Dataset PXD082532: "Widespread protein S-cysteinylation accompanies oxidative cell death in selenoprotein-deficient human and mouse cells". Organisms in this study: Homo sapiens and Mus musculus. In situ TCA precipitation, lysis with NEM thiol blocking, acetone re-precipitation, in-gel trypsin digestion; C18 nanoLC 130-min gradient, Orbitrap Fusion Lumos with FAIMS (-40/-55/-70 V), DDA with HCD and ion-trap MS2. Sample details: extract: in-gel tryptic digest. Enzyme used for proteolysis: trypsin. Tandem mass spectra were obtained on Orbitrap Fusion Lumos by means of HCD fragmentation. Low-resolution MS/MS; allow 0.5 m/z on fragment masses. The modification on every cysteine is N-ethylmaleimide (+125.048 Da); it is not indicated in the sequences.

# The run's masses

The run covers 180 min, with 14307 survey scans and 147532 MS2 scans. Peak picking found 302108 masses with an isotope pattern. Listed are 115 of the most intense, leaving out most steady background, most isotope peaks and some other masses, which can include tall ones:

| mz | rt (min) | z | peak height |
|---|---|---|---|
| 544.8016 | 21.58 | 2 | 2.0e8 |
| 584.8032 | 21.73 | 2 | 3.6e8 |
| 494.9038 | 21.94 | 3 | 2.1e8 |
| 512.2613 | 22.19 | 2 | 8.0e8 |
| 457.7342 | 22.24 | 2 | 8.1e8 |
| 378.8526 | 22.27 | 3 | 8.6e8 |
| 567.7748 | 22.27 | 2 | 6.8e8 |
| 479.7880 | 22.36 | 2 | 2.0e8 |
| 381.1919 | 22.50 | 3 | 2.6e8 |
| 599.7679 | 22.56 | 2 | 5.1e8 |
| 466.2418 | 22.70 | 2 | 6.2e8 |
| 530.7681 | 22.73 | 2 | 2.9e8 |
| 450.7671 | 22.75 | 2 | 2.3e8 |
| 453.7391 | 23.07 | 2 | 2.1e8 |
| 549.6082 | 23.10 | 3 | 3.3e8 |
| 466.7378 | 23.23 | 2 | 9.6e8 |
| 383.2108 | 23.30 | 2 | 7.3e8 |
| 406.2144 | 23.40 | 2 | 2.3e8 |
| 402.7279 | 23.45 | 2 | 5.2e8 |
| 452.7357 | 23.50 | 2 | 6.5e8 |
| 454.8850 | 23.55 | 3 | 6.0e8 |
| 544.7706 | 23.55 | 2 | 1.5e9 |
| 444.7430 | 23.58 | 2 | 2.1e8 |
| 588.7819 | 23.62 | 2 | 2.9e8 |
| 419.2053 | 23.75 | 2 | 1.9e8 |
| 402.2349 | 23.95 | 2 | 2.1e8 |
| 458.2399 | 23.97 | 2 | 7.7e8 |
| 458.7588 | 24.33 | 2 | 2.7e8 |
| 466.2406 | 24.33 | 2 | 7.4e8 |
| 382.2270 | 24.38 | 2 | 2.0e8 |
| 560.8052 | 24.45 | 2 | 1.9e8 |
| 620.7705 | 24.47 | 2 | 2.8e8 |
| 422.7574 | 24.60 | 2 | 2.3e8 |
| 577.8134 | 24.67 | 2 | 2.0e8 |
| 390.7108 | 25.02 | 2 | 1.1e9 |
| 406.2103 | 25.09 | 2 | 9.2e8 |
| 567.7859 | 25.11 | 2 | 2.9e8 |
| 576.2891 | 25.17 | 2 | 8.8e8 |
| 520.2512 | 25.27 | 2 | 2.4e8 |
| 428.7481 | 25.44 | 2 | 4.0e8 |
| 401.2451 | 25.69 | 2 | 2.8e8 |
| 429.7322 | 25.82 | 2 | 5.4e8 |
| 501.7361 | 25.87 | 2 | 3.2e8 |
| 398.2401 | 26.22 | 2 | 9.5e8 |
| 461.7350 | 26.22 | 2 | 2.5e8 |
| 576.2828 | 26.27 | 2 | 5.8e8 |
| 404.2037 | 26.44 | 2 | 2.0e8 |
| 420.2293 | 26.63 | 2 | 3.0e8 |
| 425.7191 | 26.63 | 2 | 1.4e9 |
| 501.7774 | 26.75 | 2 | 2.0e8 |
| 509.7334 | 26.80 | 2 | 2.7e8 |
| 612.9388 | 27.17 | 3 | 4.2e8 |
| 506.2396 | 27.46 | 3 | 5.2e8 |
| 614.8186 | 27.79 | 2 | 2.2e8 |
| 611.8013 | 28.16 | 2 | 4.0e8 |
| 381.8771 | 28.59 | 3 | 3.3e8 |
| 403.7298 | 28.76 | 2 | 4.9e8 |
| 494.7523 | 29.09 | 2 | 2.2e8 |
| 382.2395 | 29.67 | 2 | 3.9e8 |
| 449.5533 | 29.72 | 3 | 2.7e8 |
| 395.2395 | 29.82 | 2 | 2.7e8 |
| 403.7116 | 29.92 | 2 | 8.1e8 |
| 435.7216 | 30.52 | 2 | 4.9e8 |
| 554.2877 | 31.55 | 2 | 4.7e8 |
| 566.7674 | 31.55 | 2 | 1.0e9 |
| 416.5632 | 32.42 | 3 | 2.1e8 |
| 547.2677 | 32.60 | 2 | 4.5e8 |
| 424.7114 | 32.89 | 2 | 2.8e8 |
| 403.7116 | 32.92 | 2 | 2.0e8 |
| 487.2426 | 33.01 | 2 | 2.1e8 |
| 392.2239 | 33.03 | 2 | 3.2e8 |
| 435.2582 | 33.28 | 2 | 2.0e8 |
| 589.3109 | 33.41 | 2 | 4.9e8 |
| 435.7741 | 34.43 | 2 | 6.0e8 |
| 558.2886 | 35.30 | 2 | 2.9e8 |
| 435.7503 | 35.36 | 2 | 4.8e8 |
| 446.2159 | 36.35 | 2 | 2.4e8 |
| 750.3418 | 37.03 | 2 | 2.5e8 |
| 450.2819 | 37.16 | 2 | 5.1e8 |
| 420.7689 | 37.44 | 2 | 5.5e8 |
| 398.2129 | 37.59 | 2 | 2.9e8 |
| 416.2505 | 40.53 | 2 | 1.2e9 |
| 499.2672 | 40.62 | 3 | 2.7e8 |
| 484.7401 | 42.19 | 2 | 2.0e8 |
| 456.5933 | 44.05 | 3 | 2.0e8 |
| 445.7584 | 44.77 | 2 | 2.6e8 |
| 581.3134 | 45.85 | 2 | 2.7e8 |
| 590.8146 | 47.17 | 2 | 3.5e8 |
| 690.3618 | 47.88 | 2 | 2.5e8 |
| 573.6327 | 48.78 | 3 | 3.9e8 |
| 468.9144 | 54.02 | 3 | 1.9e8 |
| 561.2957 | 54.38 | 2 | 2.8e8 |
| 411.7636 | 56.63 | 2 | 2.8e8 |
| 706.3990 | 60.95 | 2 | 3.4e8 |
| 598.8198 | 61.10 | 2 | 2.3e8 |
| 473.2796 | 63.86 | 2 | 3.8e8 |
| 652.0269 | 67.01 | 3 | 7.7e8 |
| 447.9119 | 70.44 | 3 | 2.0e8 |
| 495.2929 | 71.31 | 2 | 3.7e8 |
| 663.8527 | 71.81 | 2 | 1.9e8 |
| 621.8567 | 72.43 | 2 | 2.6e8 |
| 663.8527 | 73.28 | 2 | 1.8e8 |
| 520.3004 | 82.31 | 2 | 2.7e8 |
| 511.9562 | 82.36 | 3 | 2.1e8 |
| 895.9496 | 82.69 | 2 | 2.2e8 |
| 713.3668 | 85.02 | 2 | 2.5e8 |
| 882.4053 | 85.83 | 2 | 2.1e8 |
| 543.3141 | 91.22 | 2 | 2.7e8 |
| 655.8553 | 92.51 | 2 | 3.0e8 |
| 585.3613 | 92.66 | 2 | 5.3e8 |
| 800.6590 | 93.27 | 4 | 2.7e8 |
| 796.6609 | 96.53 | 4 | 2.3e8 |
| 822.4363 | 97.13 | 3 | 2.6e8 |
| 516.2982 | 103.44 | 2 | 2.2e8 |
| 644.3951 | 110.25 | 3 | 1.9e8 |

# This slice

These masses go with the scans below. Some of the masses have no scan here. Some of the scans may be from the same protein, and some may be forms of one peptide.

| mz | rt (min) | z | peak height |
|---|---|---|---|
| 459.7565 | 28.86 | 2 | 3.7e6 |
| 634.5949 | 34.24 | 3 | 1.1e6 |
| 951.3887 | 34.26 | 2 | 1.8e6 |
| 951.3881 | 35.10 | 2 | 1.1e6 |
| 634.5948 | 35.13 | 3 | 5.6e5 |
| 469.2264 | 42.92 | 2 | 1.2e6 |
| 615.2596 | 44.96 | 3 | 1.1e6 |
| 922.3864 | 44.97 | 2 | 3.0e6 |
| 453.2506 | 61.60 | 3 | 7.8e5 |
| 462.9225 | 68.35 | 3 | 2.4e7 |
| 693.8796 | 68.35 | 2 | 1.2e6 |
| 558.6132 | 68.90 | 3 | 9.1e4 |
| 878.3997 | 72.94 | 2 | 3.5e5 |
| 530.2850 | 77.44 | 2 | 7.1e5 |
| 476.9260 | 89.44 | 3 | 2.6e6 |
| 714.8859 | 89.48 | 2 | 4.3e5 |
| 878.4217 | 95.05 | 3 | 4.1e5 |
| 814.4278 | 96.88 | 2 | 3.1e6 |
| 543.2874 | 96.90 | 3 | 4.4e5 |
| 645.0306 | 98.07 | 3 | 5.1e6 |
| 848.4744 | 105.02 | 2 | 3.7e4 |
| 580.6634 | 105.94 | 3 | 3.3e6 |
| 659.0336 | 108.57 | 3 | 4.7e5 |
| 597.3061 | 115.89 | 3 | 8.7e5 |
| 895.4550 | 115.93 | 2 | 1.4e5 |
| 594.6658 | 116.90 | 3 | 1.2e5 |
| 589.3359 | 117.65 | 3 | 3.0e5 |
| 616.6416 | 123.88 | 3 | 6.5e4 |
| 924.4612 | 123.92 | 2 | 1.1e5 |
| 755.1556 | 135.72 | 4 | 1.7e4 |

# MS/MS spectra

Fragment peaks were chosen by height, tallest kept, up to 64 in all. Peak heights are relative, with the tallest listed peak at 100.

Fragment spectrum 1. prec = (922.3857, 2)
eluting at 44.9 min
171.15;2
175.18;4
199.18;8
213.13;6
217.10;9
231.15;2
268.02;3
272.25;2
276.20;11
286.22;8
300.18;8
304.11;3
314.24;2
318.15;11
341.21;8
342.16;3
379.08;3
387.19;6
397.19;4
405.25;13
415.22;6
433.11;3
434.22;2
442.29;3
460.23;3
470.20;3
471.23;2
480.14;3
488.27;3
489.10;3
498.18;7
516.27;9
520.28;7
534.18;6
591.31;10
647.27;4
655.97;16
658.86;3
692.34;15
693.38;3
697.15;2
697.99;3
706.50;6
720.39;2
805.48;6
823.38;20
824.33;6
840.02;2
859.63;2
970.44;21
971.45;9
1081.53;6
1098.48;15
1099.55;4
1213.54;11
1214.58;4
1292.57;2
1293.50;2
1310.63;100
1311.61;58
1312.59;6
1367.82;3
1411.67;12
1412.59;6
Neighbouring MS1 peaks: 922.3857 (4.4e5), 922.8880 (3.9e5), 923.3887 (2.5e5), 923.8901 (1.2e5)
Candidates, best first:
#1 ESSETPDQFMTADETR: near certain
Fragment ions:
1310.63: y11
1311.61: y11 isotope
970.44: y8
823.38: y7
655.97: y11^2+
692.34: y6
1098.48: y9
405.25: y3
1411.67: y12
1213.54: y10
276.20: y2
591.31: y5
217.10: b2
516.27: b5-H2O
971.45: y8 isotope
199.18: b2-H2O
286.22: b3-H2O
520.28: y4
824.33: y7 isotope
1081.53: y9-NH3
415.22: b4-H2O
1412.59: y12 isotope
387.19: y3-H2O
706.50: y12^2+
534.18: b5
1099.55: y9 isotope
1214.58: y10 isotope
175.18: y1
304.11: b3
693.38: y6 isotope
433.11: b4
1292.57: y11-H2O

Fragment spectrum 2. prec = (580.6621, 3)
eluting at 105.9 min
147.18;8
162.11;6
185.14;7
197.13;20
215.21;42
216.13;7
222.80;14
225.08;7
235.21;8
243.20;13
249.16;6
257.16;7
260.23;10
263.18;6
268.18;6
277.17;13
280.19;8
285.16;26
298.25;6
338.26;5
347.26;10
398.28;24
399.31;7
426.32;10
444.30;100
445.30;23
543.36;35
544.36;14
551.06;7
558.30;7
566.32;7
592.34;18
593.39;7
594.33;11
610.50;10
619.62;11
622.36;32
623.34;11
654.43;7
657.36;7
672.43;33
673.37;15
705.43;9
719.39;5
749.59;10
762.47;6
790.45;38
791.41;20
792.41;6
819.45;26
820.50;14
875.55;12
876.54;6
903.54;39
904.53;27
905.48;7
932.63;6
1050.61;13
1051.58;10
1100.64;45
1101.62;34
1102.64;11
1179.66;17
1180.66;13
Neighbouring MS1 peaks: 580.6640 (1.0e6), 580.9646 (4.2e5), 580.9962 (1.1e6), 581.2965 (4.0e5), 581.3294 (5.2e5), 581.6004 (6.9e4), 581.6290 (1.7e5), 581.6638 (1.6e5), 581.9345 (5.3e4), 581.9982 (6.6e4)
Candidates, best first:
#1 ELLFHPALFEVPSLK: near certain
Fragment ions:
444.30: y4
1100.64: y10
215.21: a2
903.54: b8-H2O
790.45: b7-H2O
543.36: y5
1101.62: y10 isotope
672.43: y6
622.36: b5-H2O
904.53: b8-H2O isotope
819.45: y7
445.30: y4 isotope
791.41: b7-H2O isotope
1179.66: b10-H2O
673.37: y6 isotope
820.50: y7 isotope
222.80: y4^2+
544.36: y5 isotope
1180.66: b10-H2O isotope
1050.61: b9-H2O
243.20: b2 or y2-NH3
619.62: y11^2+
623.34: b5-H2O isotope
260.23: y2
749.59: y13^2+
347.26: y3
610.50: y11-H2O^2+
1051.58: b9-H2O isotope
426.32: y4-H2O
147.18: y1
654.43: y6-H2O
225.08: b2-H2O
551.06: y10^2+
932.63: y8
719.39: b6-H2O
338.26: b3-H2O

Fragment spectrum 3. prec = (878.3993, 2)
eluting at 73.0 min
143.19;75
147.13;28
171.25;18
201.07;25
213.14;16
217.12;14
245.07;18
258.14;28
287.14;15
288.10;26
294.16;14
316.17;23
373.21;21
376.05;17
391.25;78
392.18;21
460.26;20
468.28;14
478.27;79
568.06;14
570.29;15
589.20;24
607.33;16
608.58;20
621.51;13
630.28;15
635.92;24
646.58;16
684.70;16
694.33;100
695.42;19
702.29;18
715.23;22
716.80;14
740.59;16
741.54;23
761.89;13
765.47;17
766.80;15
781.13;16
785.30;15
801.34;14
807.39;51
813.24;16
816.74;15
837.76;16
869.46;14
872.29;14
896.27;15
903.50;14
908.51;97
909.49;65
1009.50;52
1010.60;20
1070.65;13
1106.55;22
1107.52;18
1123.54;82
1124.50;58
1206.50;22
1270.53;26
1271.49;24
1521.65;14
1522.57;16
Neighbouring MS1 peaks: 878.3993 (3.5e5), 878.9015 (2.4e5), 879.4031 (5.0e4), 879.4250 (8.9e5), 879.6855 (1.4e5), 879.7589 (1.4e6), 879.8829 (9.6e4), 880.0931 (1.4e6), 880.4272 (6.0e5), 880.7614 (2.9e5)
Candidates, best first:
#1 GISCM[Oxidation]NTTLSESPFK: near certain
Fragment ions:
694.33: y6
908.51: y8
1123.54: y10
478.27: y4
391.25: y3
143.19: a2
909.49: y8 isotope
1124.50: y10 isotope
1009.50: y9
807.39: y7
147.13: y1
258.14: b3
1270.53: y11
589.20: y5-H2O
635.92: y11^2+
1271.49: y11 isotope
1106.55: y10-NH3
373.21: y3-H2O
392.18: y3 isotope
1010.60: y9 isotope
460.26: y4-H2O
695.42: y6 isotope
171.25: b2
1107.52: y10-NH3 isotope
607.33: y5
869.46: p-H2O^2+
294.16: y2
468.28: b4-H2O

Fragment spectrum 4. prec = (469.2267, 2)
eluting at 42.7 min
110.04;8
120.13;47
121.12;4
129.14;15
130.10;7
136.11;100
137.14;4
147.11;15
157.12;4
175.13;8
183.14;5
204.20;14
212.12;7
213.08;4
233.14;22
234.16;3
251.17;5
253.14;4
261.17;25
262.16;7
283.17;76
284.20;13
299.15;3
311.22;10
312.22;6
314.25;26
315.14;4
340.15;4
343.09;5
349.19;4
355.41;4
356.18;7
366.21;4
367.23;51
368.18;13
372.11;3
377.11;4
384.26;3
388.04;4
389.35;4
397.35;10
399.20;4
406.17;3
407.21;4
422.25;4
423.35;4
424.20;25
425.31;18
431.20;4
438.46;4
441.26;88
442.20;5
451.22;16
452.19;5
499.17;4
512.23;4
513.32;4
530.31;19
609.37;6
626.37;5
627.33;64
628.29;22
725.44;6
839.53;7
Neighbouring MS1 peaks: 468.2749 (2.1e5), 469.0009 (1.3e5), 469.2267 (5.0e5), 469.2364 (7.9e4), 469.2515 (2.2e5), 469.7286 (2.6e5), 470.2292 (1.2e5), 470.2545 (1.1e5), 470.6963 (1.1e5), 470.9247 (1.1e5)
Candidates, best first:
#1 YFPYYGK: very likely
Fragment ions:
283.17: a2
627.33: y5
367.23: y3
120.13: F immonium
314.25: y5^2+
628.29: y5 isotope
530.31: y4
129.14: y1-H2O
147.11: y1
204.20: y2
368.18: y3 isotope
311.22: b2
609.37: y5-H2O
513.32: y4-NH3
512.23: y4-H2O
349.19: y3-H2O

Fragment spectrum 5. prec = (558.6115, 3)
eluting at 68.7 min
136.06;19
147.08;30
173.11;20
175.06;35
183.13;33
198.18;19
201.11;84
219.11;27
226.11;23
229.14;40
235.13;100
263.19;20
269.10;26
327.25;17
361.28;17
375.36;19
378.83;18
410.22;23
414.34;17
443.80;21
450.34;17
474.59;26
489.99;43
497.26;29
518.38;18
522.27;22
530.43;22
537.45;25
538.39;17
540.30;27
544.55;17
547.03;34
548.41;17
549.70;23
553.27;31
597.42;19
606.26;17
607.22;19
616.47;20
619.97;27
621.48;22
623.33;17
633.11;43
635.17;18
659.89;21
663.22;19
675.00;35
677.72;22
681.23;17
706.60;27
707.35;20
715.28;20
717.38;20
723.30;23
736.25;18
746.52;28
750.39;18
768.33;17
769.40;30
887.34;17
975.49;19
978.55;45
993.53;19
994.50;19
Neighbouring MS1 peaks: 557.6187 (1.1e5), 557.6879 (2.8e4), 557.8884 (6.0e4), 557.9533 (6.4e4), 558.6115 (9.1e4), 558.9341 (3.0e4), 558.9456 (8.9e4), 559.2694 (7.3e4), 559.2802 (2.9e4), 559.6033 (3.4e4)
Candidates, best first:
#1 DFM[Oxidation]ATNPEHLEILK: near certain
Fragment ions:
235.13: a2
978.55: y8
489.99: y8^2+
633.11: y11^2+
547.03: y9^2+
147.08: y1
706.60: y12^2+
410.22: b3
530.43: b9^2+
263.19: b2
597.42: y10^2+ or y5-H2O

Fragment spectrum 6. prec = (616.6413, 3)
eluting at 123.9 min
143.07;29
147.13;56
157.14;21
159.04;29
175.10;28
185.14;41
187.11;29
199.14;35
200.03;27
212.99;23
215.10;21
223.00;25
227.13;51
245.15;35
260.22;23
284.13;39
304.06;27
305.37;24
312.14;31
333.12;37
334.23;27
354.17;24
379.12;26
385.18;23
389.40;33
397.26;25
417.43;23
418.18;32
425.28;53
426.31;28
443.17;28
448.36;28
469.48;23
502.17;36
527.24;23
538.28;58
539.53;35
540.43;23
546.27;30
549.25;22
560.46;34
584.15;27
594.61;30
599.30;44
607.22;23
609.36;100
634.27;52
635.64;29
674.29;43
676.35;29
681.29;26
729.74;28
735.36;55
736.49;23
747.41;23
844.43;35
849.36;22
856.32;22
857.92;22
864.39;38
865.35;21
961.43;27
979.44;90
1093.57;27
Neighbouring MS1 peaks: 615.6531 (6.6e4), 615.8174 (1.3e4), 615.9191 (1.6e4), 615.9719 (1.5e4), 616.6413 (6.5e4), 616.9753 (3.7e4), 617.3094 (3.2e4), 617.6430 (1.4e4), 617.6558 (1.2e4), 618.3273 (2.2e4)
Candidates, best first:
#1 [Acetyl]-VLGILAM[Oxidation]IDEGETDWK: very likely
Fragment ions:
609.36: b6
979.44: y8
538.28: b5
147.13: y1
735.36: y6
425.28: b4
227.13: a2
284.13: a3
864.39: y7
333.12: y2
312.14: b3
159.04: W immonium
448.36: y3
961.43: y8-H2O
397.26: a4
305.37: b6^2+
736.49: y6 isotope
549.25: y4
865.35: y7 isotope

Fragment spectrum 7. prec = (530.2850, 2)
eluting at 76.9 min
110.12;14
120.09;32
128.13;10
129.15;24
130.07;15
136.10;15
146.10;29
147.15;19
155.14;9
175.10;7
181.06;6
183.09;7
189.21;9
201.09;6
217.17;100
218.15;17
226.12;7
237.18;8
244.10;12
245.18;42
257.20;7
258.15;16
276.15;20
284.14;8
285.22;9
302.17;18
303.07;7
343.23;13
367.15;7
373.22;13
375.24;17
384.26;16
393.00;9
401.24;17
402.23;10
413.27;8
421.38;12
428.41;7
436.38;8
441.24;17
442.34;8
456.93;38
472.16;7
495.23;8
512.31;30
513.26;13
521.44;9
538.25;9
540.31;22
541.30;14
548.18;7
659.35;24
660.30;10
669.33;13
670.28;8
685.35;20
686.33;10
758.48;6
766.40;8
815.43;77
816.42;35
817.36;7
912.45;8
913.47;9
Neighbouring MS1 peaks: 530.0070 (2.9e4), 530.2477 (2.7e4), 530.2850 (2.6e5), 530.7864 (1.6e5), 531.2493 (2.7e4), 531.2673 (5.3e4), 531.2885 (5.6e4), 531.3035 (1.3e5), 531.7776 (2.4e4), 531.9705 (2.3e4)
Candidates, best first:
#1 [Delta:H(2)C(2)]-FAGVFHVEK: toss-up
Fragment ions:
217.17: a2
815.43: y7
245.18: b2
816.42: y7 isotope
120.09: F immonium
512.31: y4
146.10: a1
659.35: y5
129.15: y1-H2O
685.35: b6
276.15: y2
147.15: y1
302.17: b3
375.24: y3
401.24: b4
258.15: y2-H2O
110.12: H immonium
373.22: a4
513.26: y4 isotope
660.30: y5 isotope
686.33: b6 isotope
913.47: b8
521.44: p-H2O^2+
766.40: b7-H2O
495.23: y4-NH3
284.14: b3-H2O
548.18: b5
758.48: y6

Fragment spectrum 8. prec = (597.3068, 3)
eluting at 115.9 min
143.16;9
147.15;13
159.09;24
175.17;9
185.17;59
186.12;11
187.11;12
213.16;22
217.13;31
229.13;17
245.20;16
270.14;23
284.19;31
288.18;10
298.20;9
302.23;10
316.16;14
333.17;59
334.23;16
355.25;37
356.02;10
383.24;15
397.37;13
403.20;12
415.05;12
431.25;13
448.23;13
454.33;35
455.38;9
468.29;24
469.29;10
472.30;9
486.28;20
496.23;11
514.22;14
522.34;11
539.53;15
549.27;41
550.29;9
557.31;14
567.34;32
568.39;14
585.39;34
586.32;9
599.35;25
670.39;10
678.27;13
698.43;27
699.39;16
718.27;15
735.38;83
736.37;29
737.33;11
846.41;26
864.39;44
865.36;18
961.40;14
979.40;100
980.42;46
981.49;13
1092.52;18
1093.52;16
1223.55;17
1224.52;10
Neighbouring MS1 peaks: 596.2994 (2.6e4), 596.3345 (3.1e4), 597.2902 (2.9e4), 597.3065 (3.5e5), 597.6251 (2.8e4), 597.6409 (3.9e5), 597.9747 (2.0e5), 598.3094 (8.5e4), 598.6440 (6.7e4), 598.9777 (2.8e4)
Relative to scan 6, the neutral mass is about 58.00 Da lighter. Shared peaks include scan 6's y1, y2, y3, y4, y6, y7 and y8.
Candidates, best first:
#1 VLGILAMIDEGETDWK: near certain
Fragment ions:
979.40: y8
735.38: y6
333.17: y2
185.17: a2
980.42: y8 isotope
864.39: y7
549.27: y4
355.25: a4
567.34: b6
284.19: b6^2+
736.37: y6 isotope
698.43: b7
846.41: y7-H2O or y15^2+
159.09: W immonium
270.14: b3
213.16: b2
865.36: y7 isotope
1092.52: y9
1223.55: y10
1093.52: y9 isotope
699.39: b7 isotope
383.24: b4
718.27: y6-NH3
316.16: y2-NH3
568.39: b6 isotope
961.40: y8-H2O
678.27: y5
147.15: y1
448.23: y3
397.37: b8-H2O^2+
496.23: b5
1224.52: y10 isotope
670.39: a7
550.29: y4 isotope

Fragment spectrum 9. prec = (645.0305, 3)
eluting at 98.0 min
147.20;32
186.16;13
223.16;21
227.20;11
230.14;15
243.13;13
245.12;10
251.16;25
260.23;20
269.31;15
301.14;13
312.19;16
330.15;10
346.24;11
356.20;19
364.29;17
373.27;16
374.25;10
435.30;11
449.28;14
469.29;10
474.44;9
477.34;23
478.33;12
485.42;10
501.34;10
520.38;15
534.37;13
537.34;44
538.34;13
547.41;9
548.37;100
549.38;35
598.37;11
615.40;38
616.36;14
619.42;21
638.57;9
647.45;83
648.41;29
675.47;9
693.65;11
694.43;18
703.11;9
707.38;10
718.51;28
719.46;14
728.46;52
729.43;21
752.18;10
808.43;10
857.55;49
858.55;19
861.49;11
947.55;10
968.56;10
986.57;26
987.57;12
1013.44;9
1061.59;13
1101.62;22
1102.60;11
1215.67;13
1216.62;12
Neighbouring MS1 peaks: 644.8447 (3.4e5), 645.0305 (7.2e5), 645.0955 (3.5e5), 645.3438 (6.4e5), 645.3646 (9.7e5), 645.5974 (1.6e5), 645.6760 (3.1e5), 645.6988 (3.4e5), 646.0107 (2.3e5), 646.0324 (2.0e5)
Candidates, best first:
#1 HILLAVANDEELNQLLK: near certain
Fragment ions:
548.37: b5
647.45: b6
728.46: y6
857.55: y7
615.40: y5
549.38: b5 isotope
147.20: y1
648.41: b6 isotope
718.51: b7
986.57: y8
251.16: b2
477.34: b4
1101.62: y9
619.42: a6
223.16: a2
729.43: y6 isotope
260.23: y2
858.55: y7 isotope
364.29: b3
373.27: y3
520.38: a5
719.46: b7 isotope
616.36: y5 isotope
1215.67: y10
1216.62: y10 isotope
987.57: y8 isotope
598.37: y5-NH3
1102.60: y9 isotope
693.65: y12^2+
346.24: b3-H2O
947.55: b9
501.34: y4
968.56: y8-H2O
474.44: b9^2+

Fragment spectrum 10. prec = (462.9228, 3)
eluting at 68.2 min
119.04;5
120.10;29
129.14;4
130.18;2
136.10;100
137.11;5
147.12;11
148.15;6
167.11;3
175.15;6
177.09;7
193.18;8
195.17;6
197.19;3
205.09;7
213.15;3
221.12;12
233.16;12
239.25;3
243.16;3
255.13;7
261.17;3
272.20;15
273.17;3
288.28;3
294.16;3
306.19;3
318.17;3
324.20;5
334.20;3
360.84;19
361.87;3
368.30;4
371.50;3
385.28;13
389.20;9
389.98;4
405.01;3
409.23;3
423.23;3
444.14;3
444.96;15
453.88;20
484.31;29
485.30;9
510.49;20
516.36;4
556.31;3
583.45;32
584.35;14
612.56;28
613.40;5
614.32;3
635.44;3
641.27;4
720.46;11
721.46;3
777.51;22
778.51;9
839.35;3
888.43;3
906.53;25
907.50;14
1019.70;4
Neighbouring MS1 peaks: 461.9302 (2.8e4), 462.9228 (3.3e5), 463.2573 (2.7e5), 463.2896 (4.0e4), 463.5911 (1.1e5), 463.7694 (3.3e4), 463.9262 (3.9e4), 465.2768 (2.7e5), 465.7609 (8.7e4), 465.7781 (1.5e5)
Candidates, best first:
#1 YGFIEGHVVIPR: near certain
Fragment ions:
136.10: Y immonium
583.45: y5
484.31: y4
120.10: F immonium
612.56: y11^2+
906.53: y8
777.51: y7
453.88: y8^2+
510.49: y9^2+
360.84: y6^2+
444.96: y8-H2O^2+
272.20: y2
584.35: y5 isotope
907.50: y8 isotope
385.28: y3
221.12: b2
720.46: y6
389.20: y7^2+
778.51: y7 isotope
485.30: y4 isotope
193.18: y3^2+ or a2
255.13: y2-NH3
175.15: y1
1019.70: y9
334.20: b6^2+
721.46: y6 isotope

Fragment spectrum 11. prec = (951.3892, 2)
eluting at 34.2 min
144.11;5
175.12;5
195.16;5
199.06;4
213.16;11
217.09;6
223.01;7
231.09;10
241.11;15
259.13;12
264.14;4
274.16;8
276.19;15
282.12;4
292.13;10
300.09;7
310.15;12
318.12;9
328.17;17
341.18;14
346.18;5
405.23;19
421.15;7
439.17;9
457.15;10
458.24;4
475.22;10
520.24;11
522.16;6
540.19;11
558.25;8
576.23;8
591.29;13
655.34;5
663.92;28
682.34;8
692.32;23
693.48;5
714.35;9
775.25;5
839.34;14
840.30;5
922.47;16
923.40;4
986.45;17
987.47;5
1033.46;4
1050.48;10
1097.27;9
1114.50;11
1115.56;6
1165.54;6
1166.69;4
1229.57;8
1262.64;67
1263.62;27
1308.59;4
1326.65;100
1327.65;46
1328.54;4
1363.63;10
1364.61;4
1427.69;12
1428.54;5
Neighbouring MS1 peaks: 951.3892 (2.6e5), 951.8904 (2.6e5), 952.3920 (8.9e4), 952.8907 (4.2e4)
Compared with scan 1, the neutral mass is about 58.01 Da heavier. The peaks in common include that scan's y1, y2, y3, y4, y5 and y6.
Candidates, best first:
#1 [Acetyl]-ESSETPDQFM[Oxidation]TADETR: likely
Fragment ions:
1326.65: y11
1327.65: y11 isotope
663.92: y11^2+
692.32: y6
405.23: y3
328.17: b3-H2O
986.45: y8
276.19: y2
241.11: b2-H2O
839.34: y7
591.29: y5
259.13: b2
1427.69: y12
520.24: y4
1114.50: y9
475.22: b4
457.15: b4-H2O
231.09: a2
714.35: y12^2+
318.12: a3
1229.57: y10
558.25: b5-H2O
576.23: b5
1115.56: y9 isotope
840.30: y7 isotope
987.47: y8 isotope
693.48: y6 isotope
655.34: b6-H2O
144.11: a1
1428.54: y12 isotope
175.12: y1
346.18: b3
1308.59: y11-H2O
458.24: b4-H2O isotope

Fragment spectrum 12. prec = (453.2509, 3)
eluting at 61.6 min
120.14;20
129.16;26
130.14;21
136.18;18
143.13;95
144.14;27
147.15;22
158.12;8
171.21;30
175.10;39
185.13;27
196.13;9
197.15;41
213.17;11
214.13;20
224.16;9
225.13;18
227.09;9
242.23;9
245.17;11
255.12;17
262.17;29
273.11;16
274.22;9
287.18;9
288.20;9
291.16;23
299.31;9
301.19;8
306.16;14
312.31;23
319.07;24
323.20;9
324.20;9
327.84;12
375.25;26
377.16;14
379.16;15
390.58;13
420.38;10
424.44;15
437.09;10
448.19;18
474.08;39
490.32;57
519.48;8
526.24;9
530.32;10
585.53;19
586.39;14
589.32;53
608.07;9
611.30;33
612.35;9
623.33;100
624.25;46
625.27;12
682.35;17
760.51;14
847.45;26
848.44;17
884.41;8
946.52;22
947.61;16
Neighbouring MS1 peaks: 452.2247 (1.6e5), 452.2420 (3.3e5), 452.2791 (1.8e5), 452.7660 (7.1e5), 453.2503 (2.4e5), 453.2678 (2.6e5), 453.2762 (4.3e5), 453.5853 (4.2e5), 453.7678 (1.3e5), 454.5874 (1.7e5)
Candidates, best first:
#1 AVQIVSHPFFGR: near certain
Fragment ions:
623.33: y5
143.13: a2
490.32: b9^2+
624.25: y5 isotope
474.08: y8^2+
175.10: y1
171.21: b2
847.45: y7
312.31: y5^2+
946.52: y8
214.13: y2-H2O
120.14: F immonium
848.44: y7 isotope
947.61: y8 isotope
424.44: y7^2+
379.16: y3
760.51: y6
530.32: y9^2+
526.24: y4
158.12: y1-NH3

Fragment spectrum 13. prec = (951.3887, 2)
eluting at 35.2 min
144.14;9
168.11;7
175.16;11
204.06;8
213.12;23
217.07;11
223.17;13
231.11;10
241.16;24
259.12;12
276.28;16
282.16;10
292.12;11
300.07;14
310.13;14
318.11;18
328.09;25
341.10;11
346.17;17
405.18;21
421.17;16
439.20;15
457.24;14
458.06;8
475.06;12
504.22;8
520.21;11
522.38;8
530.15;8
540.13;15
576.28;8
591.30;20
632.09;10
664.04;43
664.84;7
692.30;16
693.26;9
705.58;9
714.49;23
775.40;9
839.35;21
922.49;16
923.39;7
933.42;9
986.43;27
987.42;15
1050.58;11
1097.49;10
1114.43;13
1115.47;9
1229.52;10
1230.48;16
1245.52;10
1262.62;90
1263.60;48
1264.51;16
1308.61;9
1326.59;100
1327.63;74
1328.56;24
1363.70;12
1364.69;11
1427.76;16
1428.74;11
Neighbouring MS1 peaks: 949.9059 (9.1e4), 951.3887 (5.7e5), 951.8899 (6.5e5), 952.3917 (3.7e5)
Compared with scan 1, this peptide measures about 58.01 Da heavier. Shared peaks include that scan's y1, y2, y3, y4, y5 and y6.
Candidates, best first:
#1 [Acetyl]-ESSETPDQFM[Oxidation]TADETR: very likely
Fragment ions:
1326.59: y11
1327.63: y11 isotope
664.04: y11^2+
986.43: y8
328.09: b3-H2O
241.16: b2-H2O
714.49: y12^2+
405.18: y3
839.35: y7
591.30: y5
318.11: a3
346.17: b3
276.28: y2
1427.76: y12
692.30: y6
987.42: y8 isotope
457.24: b4-H2O
1114.43: y9
475.06: b4
259.12: b2
1428.74: y12 isotope
520.21: y4
175.16: y1
1229.52: y10
231.11: a2
1097.49: y9-NH3
144.14: a1
1115.47: y9 isotope
693.26: y6 isotope
1308.61: y11-H2O
576.28: b5

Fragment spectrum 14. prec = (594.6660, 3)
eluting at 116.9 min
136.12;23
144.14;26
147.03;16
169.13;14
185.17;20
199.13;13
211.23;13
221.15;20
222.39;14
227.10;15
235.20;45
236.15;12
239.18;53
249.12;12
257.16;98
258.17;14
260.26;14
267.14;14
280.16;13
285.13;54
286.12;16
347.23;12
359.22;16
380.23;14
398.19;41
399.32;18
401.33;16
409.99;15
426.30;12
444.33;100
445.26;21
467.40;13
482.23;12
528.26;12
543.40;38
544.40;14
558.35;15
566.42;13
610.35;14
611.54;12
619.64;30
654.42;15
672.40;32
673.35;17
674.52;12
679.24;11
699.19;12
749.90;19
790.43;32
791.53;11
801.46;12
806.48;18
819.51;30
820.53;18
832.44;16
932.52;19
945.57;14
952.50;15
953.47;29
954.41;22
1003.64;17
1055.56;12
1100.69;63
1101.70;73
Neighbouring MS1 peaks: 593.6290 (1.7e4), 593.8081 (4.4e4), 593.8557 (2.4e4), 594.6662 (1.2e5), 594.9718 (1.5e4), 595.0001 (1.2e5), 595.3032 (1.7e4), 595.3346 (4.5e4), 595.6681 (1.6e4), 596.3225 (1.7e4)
Against scan 2, the neutral mass is about 42.01 Da heavier. The peaks in common include that scan's y3, y4, y5, y6, y7, y8, y10 and y11^2+.
Candidates, best first:
#1 [Acetyl]-ELLFHPALFEVPSLK: likely
Fragment ions:
444.33: y4
257.16: a2
1100.69: y10
285.13: b2
398.19: b3
543.40: y5
672.40: y6
819.51: y7
619.64: y11^2+
144.14: a1
445.26: y4 isotope
932.52: y8
820.53: y7 isotope
673.35: y6 isotope
1003.64: y9
147.03: y1
832.44: b7-H2O
654.42: y6-H2O or a5
260.26: y2
544.40: y5 isotope
267.14: b2-H2O
380.23: b3-H2O
945.57: b8-H2O
482.23: b8^2+
347.23: y3

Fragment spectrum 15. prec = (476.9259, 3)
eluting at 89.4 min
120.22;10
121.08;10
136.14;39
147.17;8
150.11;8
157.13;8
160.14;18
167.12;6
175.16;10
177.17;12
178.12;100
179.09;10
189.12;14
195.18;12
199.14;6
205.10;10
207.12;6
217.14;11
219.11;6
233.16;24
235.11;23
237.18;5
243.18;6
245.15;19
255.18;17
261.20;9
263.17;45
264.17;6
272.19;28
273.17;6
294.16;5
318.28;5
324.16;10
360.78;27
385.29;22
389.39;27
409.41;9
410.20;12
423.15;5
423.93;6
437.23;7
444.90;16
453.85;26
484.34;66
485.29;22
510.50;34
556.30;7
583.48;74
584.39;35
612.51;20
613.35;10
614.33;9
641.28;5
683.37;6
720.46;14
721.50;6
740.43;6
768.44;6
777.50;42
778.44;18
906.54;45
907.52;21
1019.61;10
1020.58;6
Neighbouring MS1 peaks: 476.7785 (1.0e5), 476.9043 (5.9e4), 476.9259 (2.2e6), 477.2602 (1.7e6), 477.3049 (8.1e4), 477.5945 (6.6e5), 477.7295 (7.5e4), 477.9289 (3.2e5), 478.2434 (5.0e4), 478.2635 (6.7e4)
Against scan 10, this peptide measures about 42.01 Da heavier. Recurring here: that scan's y6^2+, y7, y7^2+, y8, y8^2+, y9, y9^2+ and y11^2+. Moved by the same mass: that scan's b2 to 263.17.
Candidates, best first:
#1 [Acetyl]-YGFIEGHVVIPR: very likely
Fragment ions:
178.12: a1
583.48: y5
484.34: y4
906.54: y8
263.17: b2
777.50: y7
136.14: Y immonium
584.39: y5 isotope
510.50: y9^2+
272.19: y2
360.78: y6^2+
389.39: y7^2+
453.85: y8^2+
235.11: a2
385.29: y3
485.29: y4 isotope
907.52: y8 isotope
612.51: y11^2+
245.15: b2-H2O
778.44: y7 isotope
255.18: y2-NH3
444.90: y8-H2O^2+
720.46: y6
410.20: b3
175.16: y1
1019.61: y9
120.22: F immonium
157.13: y1-H2O
1020.58: y9 isotope
423.93: b7^2+
721.50: y6 isotope

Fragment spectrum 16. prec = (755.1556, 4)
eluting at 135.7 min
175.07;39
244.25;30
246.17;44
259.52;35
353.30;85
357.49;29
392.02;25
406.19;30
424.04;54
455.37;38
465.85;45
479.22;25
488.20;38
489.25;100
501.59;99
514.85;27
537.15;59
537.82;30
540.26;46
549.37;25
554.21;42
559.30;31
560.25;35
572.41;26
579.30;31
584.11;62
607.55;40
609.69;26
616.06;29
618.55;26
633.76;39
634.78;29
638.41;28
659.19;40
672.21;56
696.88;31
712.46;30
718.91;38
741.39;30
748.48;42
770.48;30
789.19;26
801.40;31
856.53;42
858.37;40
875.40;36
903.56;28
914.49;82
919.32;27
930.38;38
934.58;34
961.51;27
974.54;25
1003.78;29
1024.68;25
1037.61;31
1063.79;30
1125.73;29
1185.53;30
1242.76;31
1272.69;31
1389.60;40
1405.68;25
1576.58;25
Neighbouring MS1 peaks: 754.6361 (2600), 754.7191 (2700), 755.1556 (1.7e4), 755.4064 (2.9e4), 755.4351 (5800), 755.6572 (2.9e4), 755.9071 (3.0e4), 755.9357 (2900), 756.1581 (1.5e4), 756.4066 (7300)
Candidates, best first:
#1 [Delta:H(2)C(2)]-IGVGAPVYM[Oxidation]AAVLEYLTAEILELAGNAAR: long shot
Fragment ions:
353.30: b4
914.49: y9
672.21: y7
424.04: b5
246.17: y2
175.07: y1
930.38: b9
488.20: y5
559.30: y6
801.40: y8
406.19: b5-H2O
789.19: b15^2+
1576.58: b15

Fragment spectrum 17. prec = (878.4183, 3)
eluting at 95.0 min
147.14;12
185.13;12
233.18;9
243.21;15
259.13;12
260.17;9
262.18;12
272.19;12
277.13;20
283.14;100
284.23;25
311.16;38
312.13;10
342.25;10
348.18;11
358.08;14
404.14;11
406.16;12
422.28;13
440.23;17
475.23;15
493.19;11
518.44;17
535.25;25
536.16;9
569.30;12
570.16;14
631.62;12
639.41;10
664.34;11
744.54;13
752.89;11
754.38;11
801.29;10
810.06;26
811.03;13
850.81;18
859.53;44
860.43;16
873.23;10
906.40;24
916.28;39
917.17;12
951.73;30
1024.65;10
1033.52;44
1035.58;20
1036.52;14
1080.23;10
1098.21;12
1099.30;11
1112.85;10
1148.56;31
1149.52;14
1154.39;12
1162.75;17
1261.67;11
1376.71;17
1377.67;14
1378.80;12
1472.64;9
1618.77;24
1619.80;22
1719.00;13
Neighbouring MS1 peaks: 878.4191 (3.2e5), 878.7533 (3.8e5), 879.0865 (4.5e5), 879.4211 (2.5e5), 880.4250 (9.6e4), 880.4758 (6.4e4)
Candidates, best first:
#1 YFEEYALVNQDILENKESWDK: near certain
Fragment ions:
283.14: a2
859.53: y14^2+
916.28: y15^2+ or b7
311.16: b2
1148.56: y9
951.73: y16^2+
810.06: y13^2+
535.25: y4
1618.77: y13
906.40: y7
1619.80: y13 isotope
1035.58: y8
1376.71: y11
440.23: b3
518.44: y8^2+
1149.52: y9 isotope
1377.67: y11 isotope
1036.52: y8 isotope
569.30: b4
262.18: y2
631.62: y10^2+
147.14: y1
752.89: y12^2+
1261.67: y10
664.34: y5
536.16: y4 isotope

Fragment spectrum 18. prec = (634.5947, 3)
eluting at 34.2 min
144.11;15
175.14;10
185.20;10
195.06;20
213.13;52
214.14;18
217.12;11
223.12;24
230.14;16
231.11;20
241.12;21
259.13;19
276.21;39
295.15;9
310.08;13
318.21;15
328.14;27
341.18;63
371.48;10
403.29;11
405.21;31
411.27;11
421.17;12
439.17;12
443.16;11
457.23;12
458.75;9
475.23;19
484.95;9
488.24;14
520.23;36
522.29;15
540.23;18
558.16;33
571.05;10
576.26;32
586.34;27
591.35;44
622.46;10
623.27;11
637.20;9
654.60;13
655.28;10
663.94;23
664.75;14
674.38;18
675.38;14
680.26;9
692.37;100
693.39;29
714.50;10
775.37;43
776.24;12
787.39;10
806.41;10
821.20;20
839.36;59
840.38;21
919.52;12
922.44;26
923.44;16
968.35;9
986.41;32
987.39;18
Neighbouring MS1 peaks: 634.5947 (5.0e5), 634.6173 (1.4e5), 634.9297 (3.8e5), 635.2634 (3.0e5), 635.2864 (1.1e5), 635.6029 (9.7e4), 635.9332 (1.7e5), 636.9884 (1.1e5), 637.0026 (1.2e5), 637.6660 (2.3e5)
The same neutral mass as scan 13, in a different charge state. The peaks in common include that scan's y3, y4, y5, y6, y7, y8, y11^2+ and y12^2+.
Candidates, best first:
#1 [Acetyl]-ESSETPDQFM[Oxidation]TADETR: very likely
Fragment ions:
692.37: y6
839.36: y7
591.35: y5
276.21: y2
520.23: y4
558.16: y9^2+ or b5-H2O
576.26: b5
986.41: y8
405.21: y3
693.39: y6 isotope
328.14: b3-H2O
663.94: y11^2+
840.38: y7 isotope
241.12: b2-H2O
231.11: a2
259.13: b2
475.23: b4
674.38: y6-H2O
987.39: y8 isotope
144.11: a1
318.21: a3
457.23: b4-H2O
175.14: y1
714.50: y12^2+
458.75: b8^2+

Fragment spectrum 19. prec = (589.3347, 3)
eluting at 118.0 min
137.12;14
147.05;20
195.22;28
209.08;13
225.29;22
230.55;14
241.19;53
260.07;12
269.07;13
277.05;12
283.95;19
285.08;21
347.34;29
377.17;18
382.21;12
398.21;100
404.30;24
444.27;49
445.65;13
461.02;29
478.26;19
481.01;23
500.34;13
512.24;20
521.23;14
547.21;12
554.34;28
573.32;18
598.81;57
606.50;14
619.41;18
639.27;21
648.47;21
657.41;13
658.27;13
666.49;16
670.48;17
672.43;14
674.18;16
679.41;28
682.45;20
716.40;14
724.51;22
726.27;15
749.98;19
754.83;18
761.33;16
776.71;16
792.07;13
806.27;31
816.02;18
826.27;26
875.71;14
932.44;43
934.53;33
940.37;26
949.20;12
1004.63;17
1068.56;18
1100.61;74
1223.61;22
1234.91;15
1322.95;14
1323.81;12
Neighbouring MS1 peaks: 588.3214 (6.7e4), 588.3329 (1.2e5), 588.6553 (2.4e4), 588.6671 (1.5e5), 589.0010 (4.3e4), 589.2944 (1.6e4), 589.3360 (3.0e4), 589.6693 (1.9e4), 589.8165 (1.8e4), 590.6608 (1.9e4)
Compared with scan 2, this peptide measures about 26.02 Da heavier. The peaks in common include scan 2's y1, y2, y3, y4, y6, y8, y10 and y11^2+.
Candidates, best first:
#1 [Delta:H(2)C(2)]-ELLFHPALFEVPSLK: very likely
Fragment ions:
1100.61: y10
241.19: a2
444.27: y4
932.44: y8
806.27: y14^2+
347.34: y3
1223.61: b10
147.05: y1
619.41: y11^2+
672.43: y6
269.07: b2
382.21: b3
260.07: y2

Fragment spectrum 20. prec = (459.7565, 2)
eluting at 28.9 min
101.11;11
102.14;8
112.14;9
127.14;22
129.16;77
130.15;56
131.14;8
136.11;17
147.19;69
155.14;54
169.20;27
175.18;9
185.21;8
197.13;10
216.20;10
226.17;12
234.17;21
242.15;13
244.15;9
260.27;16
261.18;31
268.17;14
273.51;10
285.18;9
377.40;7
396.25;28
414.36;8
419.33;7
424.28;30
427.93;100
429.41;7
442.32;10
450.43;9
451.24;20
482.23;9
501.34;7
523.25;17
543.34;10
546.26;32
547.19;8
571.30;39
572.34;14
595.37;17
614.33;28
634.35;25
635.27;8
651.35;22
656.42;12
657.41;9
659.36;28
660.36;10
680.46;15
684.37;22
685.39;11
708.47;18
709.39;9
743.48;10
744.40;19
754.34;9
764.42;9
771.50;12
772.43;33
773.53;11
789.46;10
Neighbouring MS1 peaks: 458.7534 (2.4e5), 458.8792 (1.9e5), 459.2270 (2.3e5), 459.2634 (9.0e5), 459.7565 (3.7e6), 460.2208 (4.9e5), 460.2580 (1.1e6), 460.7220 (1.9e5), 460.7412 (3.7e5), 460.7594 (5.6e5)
Candidates, best first: unknown

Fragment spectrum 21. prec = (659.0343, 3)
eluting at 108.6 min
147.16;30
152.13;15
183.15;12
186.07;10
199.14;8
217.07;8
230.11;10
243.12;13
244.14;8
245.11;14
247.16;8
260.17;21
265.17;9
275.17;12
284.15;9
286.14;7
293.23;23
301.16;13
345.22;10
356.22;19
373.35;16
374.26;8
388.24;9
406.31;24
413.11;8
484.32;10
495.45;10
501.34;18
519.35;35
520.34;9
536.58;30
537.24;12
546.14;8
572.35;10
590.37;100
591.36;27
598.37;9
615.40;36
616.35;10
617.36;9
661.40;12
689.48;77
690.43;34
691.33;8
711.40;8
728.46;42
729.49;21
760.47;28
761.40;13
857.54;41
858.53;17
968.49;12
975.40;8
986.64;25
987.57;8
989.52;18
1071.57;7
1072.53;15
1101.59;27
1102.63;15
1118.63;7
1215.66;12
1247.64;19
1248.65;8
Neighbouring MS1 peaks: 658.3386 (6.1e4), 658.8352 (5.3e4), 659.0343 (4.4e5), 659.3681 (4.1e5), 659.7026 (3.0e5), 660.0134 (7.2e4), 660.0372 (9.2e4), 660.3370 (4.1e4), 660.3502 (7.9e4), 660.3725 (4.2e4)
Against scan 9, this peptide measures about 42.01 Da heavier. Recurring here: that scan's y3, y4, y5, y6, y7, y8, y9 and y10. Moved by the same mass: that scan's b2 to 293.23, b3 to 406.31, b4 to 519.35, b5 to 590.37, b6 to 689.48.
Candidates, best first:
#1 [Acetyl]-HILLAVANDEELNQLLK: likely
Fragment ions:
590.37: b5
689.48: b6
728.46: y6
857.54: y7
615.40: y5
519.35: b4
690.43: b6 isotope
147.16: y1
760.47: b7
1101.59: y9
591.36: b5 isotope
986.64: y8
406.31: b3
293.23: b2
260.17: y2
729.49: y6 isotope
1247.64: b11
501.34: y4
989.52: b9
373.35: y3
152.13: a1
1102.63: y9 isotope
761.40: b7 isotope
275.17: b2-H2O
1215.66: y10
572.35: b5-H2O
616.35: y5 isotope
495.45: b9^2+
345.22: b6^2+
484.32: y4-NH3
388.24: b3-H2O
265.17: a2
598.37: y5-NH3
520.34: b4 isotope
1248.65: b11 isotope
987.57: y8 isotope
1118.63: b10

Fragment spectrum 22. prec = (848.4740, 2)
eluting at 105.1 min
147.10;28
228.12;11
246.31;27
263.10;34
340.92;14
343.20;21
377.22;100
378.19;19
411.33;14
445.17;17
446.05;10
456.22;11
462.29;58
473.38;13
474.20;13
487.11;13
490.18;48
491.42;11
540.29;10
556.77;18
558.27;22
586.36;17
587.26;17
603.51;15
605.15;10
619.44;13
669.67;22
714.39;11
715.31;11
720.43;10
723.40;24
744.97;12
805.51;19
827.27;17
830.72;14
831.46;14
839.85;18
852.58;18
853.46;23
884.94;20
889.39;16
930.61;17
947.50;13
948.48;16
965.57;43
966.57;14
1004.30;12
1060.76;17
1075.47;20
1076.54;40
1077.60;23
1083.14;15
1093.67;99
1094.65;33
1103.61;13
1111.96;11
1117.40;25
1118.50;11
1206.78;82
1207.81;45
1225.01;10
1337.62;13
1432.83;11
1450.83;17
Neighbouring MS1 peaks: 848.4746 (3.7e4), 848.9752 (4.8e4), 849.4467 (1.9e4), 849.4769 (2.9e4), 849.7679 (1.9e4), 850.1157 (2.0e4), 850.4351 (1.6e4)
Candidates, best first:
#1 FDNLIQLEHLNIVK: near certain
Fragment ions:
377.22: b3
1093.67: y9
1206.78: y10
462.29: a4
490.18: b4
1207.81: y10 isotope
965.57: y8
263.10: b2
1094.65: y9 isotope
147.10: y1
246.31: y2
723.40: y6
378.19: b3 isotope
852.58: y7
1450.83: b12
586.36: y5
966.57: y8 isotope
473.38: y4
1337.62: b11
714.39: b6-NH3
1432.83: b12-H2O
228.12: y2-H2O

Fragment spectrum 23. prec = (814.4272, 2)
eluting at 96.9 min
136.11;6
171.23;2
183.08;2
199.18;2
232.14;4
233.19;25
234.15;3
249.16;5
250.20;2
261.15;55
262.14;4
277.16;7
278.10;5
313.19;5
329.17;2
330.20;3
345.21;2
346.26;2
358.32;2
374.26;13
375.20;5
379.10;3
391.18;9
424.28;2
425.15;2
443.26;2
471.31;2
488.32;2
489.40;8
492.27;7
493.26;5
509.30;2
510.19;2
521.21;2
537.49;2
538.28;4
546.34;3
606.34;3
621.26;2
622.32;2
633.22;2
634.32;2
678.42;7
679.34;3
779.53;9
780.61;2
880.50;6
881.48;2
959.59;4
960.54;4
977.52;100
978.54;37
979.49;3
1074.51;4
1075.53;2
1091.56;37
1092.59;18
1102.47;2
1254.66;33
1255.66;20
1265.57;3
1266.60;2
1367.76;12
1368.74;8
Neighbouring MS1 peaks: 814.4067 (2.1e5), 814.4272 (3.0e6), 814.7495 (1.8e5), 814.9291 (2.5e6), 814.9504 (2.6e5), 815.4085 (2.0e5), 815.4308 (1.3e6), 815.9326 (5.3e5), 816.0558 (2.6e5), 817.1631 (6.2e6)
Candidates, best first:
#1 LFIYNPTTGEFLGR: near certain
Fragment ions:
977.52: y9
261.15: b2
1091.56: y10
978.54: y9 isotope
1254.66: y11
233.19: a2
1255.66: y11 isotope
1092.59: y10 isotope
374.26: b3
1367.76: y12
779.53: y7
489.40: y9^2+
492.27: y4
678.42: y6
880.50: y8
136.11: Y immonium
375.20: b3 isotope
232.14: y2
1074.51: y10-NH3
960.54: y9-NH3
959.59: y9-H2O
679.34: y6 isotope
1265.57: b11-H2O
546.34: y10^2+
509.30: a4
345.21: y3
881.48: y8 isotope
621.26: y5
780.61: y7 isotope
1075.53: y10-NH3 isotope

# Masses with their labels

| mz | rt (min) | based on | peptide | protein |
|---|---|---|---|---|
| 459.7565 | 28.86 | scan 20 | unknown | - |
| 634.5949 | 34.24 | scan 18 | [Acetyl]-ESSETPDQFM[Oxidation]TADETR | CD44 |
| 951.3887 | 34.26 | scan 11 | [Acetyl]-ESSETPDQFM[Oxidation]TADETR (uncertain) | CD44, if the peptide is right |
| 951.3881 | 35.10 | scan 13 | [Acetyl]-ESSETPDQFM[Oxidation]TADETR | CD44 |
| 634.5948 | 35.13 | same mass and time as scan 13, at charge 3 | [Acetyl]-ESSETPDQFM[Oxidation]TADETR | CD44 |
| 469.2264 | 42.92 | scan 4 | YFPYYGK | ATP1B3 (or a close relative) |
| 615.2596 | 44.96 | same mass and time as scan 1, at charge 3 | ESSETPDQFMTADETR | CD44 |
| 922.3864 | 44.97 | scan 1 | ESSETPDQFMTADETR | CD44 |
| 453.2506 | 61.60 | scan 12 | AVQIVSHPFFGR | EDEM3 |
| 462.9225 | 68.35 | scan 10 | YGFIEGHVVIPR | CD44 |
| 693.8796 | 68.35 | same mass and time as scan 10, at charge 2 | YGFIEGHVVIPR | CD44 |
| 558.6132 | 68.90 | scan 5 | DFM[Oxidation]ATNPEHLEILK | EDEM3 |
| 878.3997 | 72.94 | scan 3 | GISCM[Oxidation]NTTLSESPFK | PPA1 |
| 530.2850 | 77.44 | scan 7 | [Delta:H(2)C(2)]-FAGVFHVEK (uncertain) | CD44, if the peptide is right |
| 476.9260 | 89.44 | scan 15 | [Acetyl]-YGFIEGHVVIPR | CD44 |
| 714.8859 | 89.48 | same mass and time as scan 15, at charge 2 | [Acetyl]-YGFIEGHVVIPR | CD44 |
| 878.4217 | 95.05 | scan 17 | YFEEYALVNQDILENKESWDK | PRIM1 |
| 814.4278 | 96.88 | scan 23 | LFIYNPTTGEFLGR | ATP1B3 |
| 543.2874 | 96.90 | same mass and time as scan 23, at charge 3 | LFIYNPTTGEFLGR | ATP1B3 |
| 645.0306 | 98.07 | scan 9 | HILLAVANDEELNQLLK | MACROH2A1 (or a close relative) |
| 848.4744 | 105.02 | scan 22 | FDNLIQLEHLNIVK | NRBP1 |
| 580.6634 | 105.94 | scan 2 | ELLFHPALFEVPSLK | NRBP1 |
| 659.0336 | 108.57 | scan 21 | [Acetyl]-HILLAVANDEELNQLLK (uncertain) | MACROH2A1 (or a close relative), if the peptide is right |
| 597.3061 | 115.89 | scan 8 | VLGILAMIDEGETDWK | PPA1 |
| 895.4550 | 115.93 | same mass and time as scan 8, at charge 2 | VLGILAMIDEGETDWK | PPA1 |
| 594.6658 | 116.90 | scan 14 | [Acetyl]-ELLFHPALFEVPSLK (uncertain) | NRBP1, if the peptide is right |
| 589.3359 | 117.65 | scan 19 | [Delta:H(2)C(2)]-ELLFHPALFEVPSLK | NRBP1 |
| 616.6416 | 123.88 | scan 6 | [Acetyl]-VLGILAM[Oxidation]IDEGETDWK | PPA1 |
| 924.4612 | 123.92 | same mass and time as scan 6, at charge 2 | [Acetyl]-VLGILAM[Oxidation]IDEGETDWK | PPA1 |
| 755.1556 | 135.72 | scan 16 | [Delta:H(2)C(2)]-IGVGAPVYM[Oxidation]AAVLEYLTAEILELAGNAAR (only a guess) | MACROH2A1, if the peptide is right |

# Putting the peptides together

- Scans 1, 10, 13, 15 and 18: 2 peptides of CD44 antigen (CD44, P16070, Homo sapiens). These scans cover residues 79-90 and 716-731 of its 742 residues. Scans 7 and 11 may belong here too.
- Scans 2, 19 and 22: 2 peptides of Nuclear receptor-binding protein (NRBP1, Q9UHY1, Homo sapiens). These scans cover residues 118-131 and 320-334 of its 535 residues. Scan 14 may belong here too.
- Scans 3, 6 and 8: 2 peptides of Inorganic pyrophosphatase (PPA1, Q15181, Homo sapiens). These scans cover residues 140-155 and 239-253 of its 289 residues.
- Scans 4 and 23: 2 peptides of Sodium/potassium-transporting ATPase subunit beta-3 (ATP1B3, P54709, Homo sapiens). These scans cover residues 18-31 and 214-220 of its 279 residues. 1 of the peptides could also come from a close relative.
- Scans 5 and 12: 2 peptides of ER degradation-enhancing alpha-mannosidase-like protein 3 (EDEM3, Q9BZQ6, Homo sapiens). These scans cover residues 580-593 and 649-660 of its 932 residues.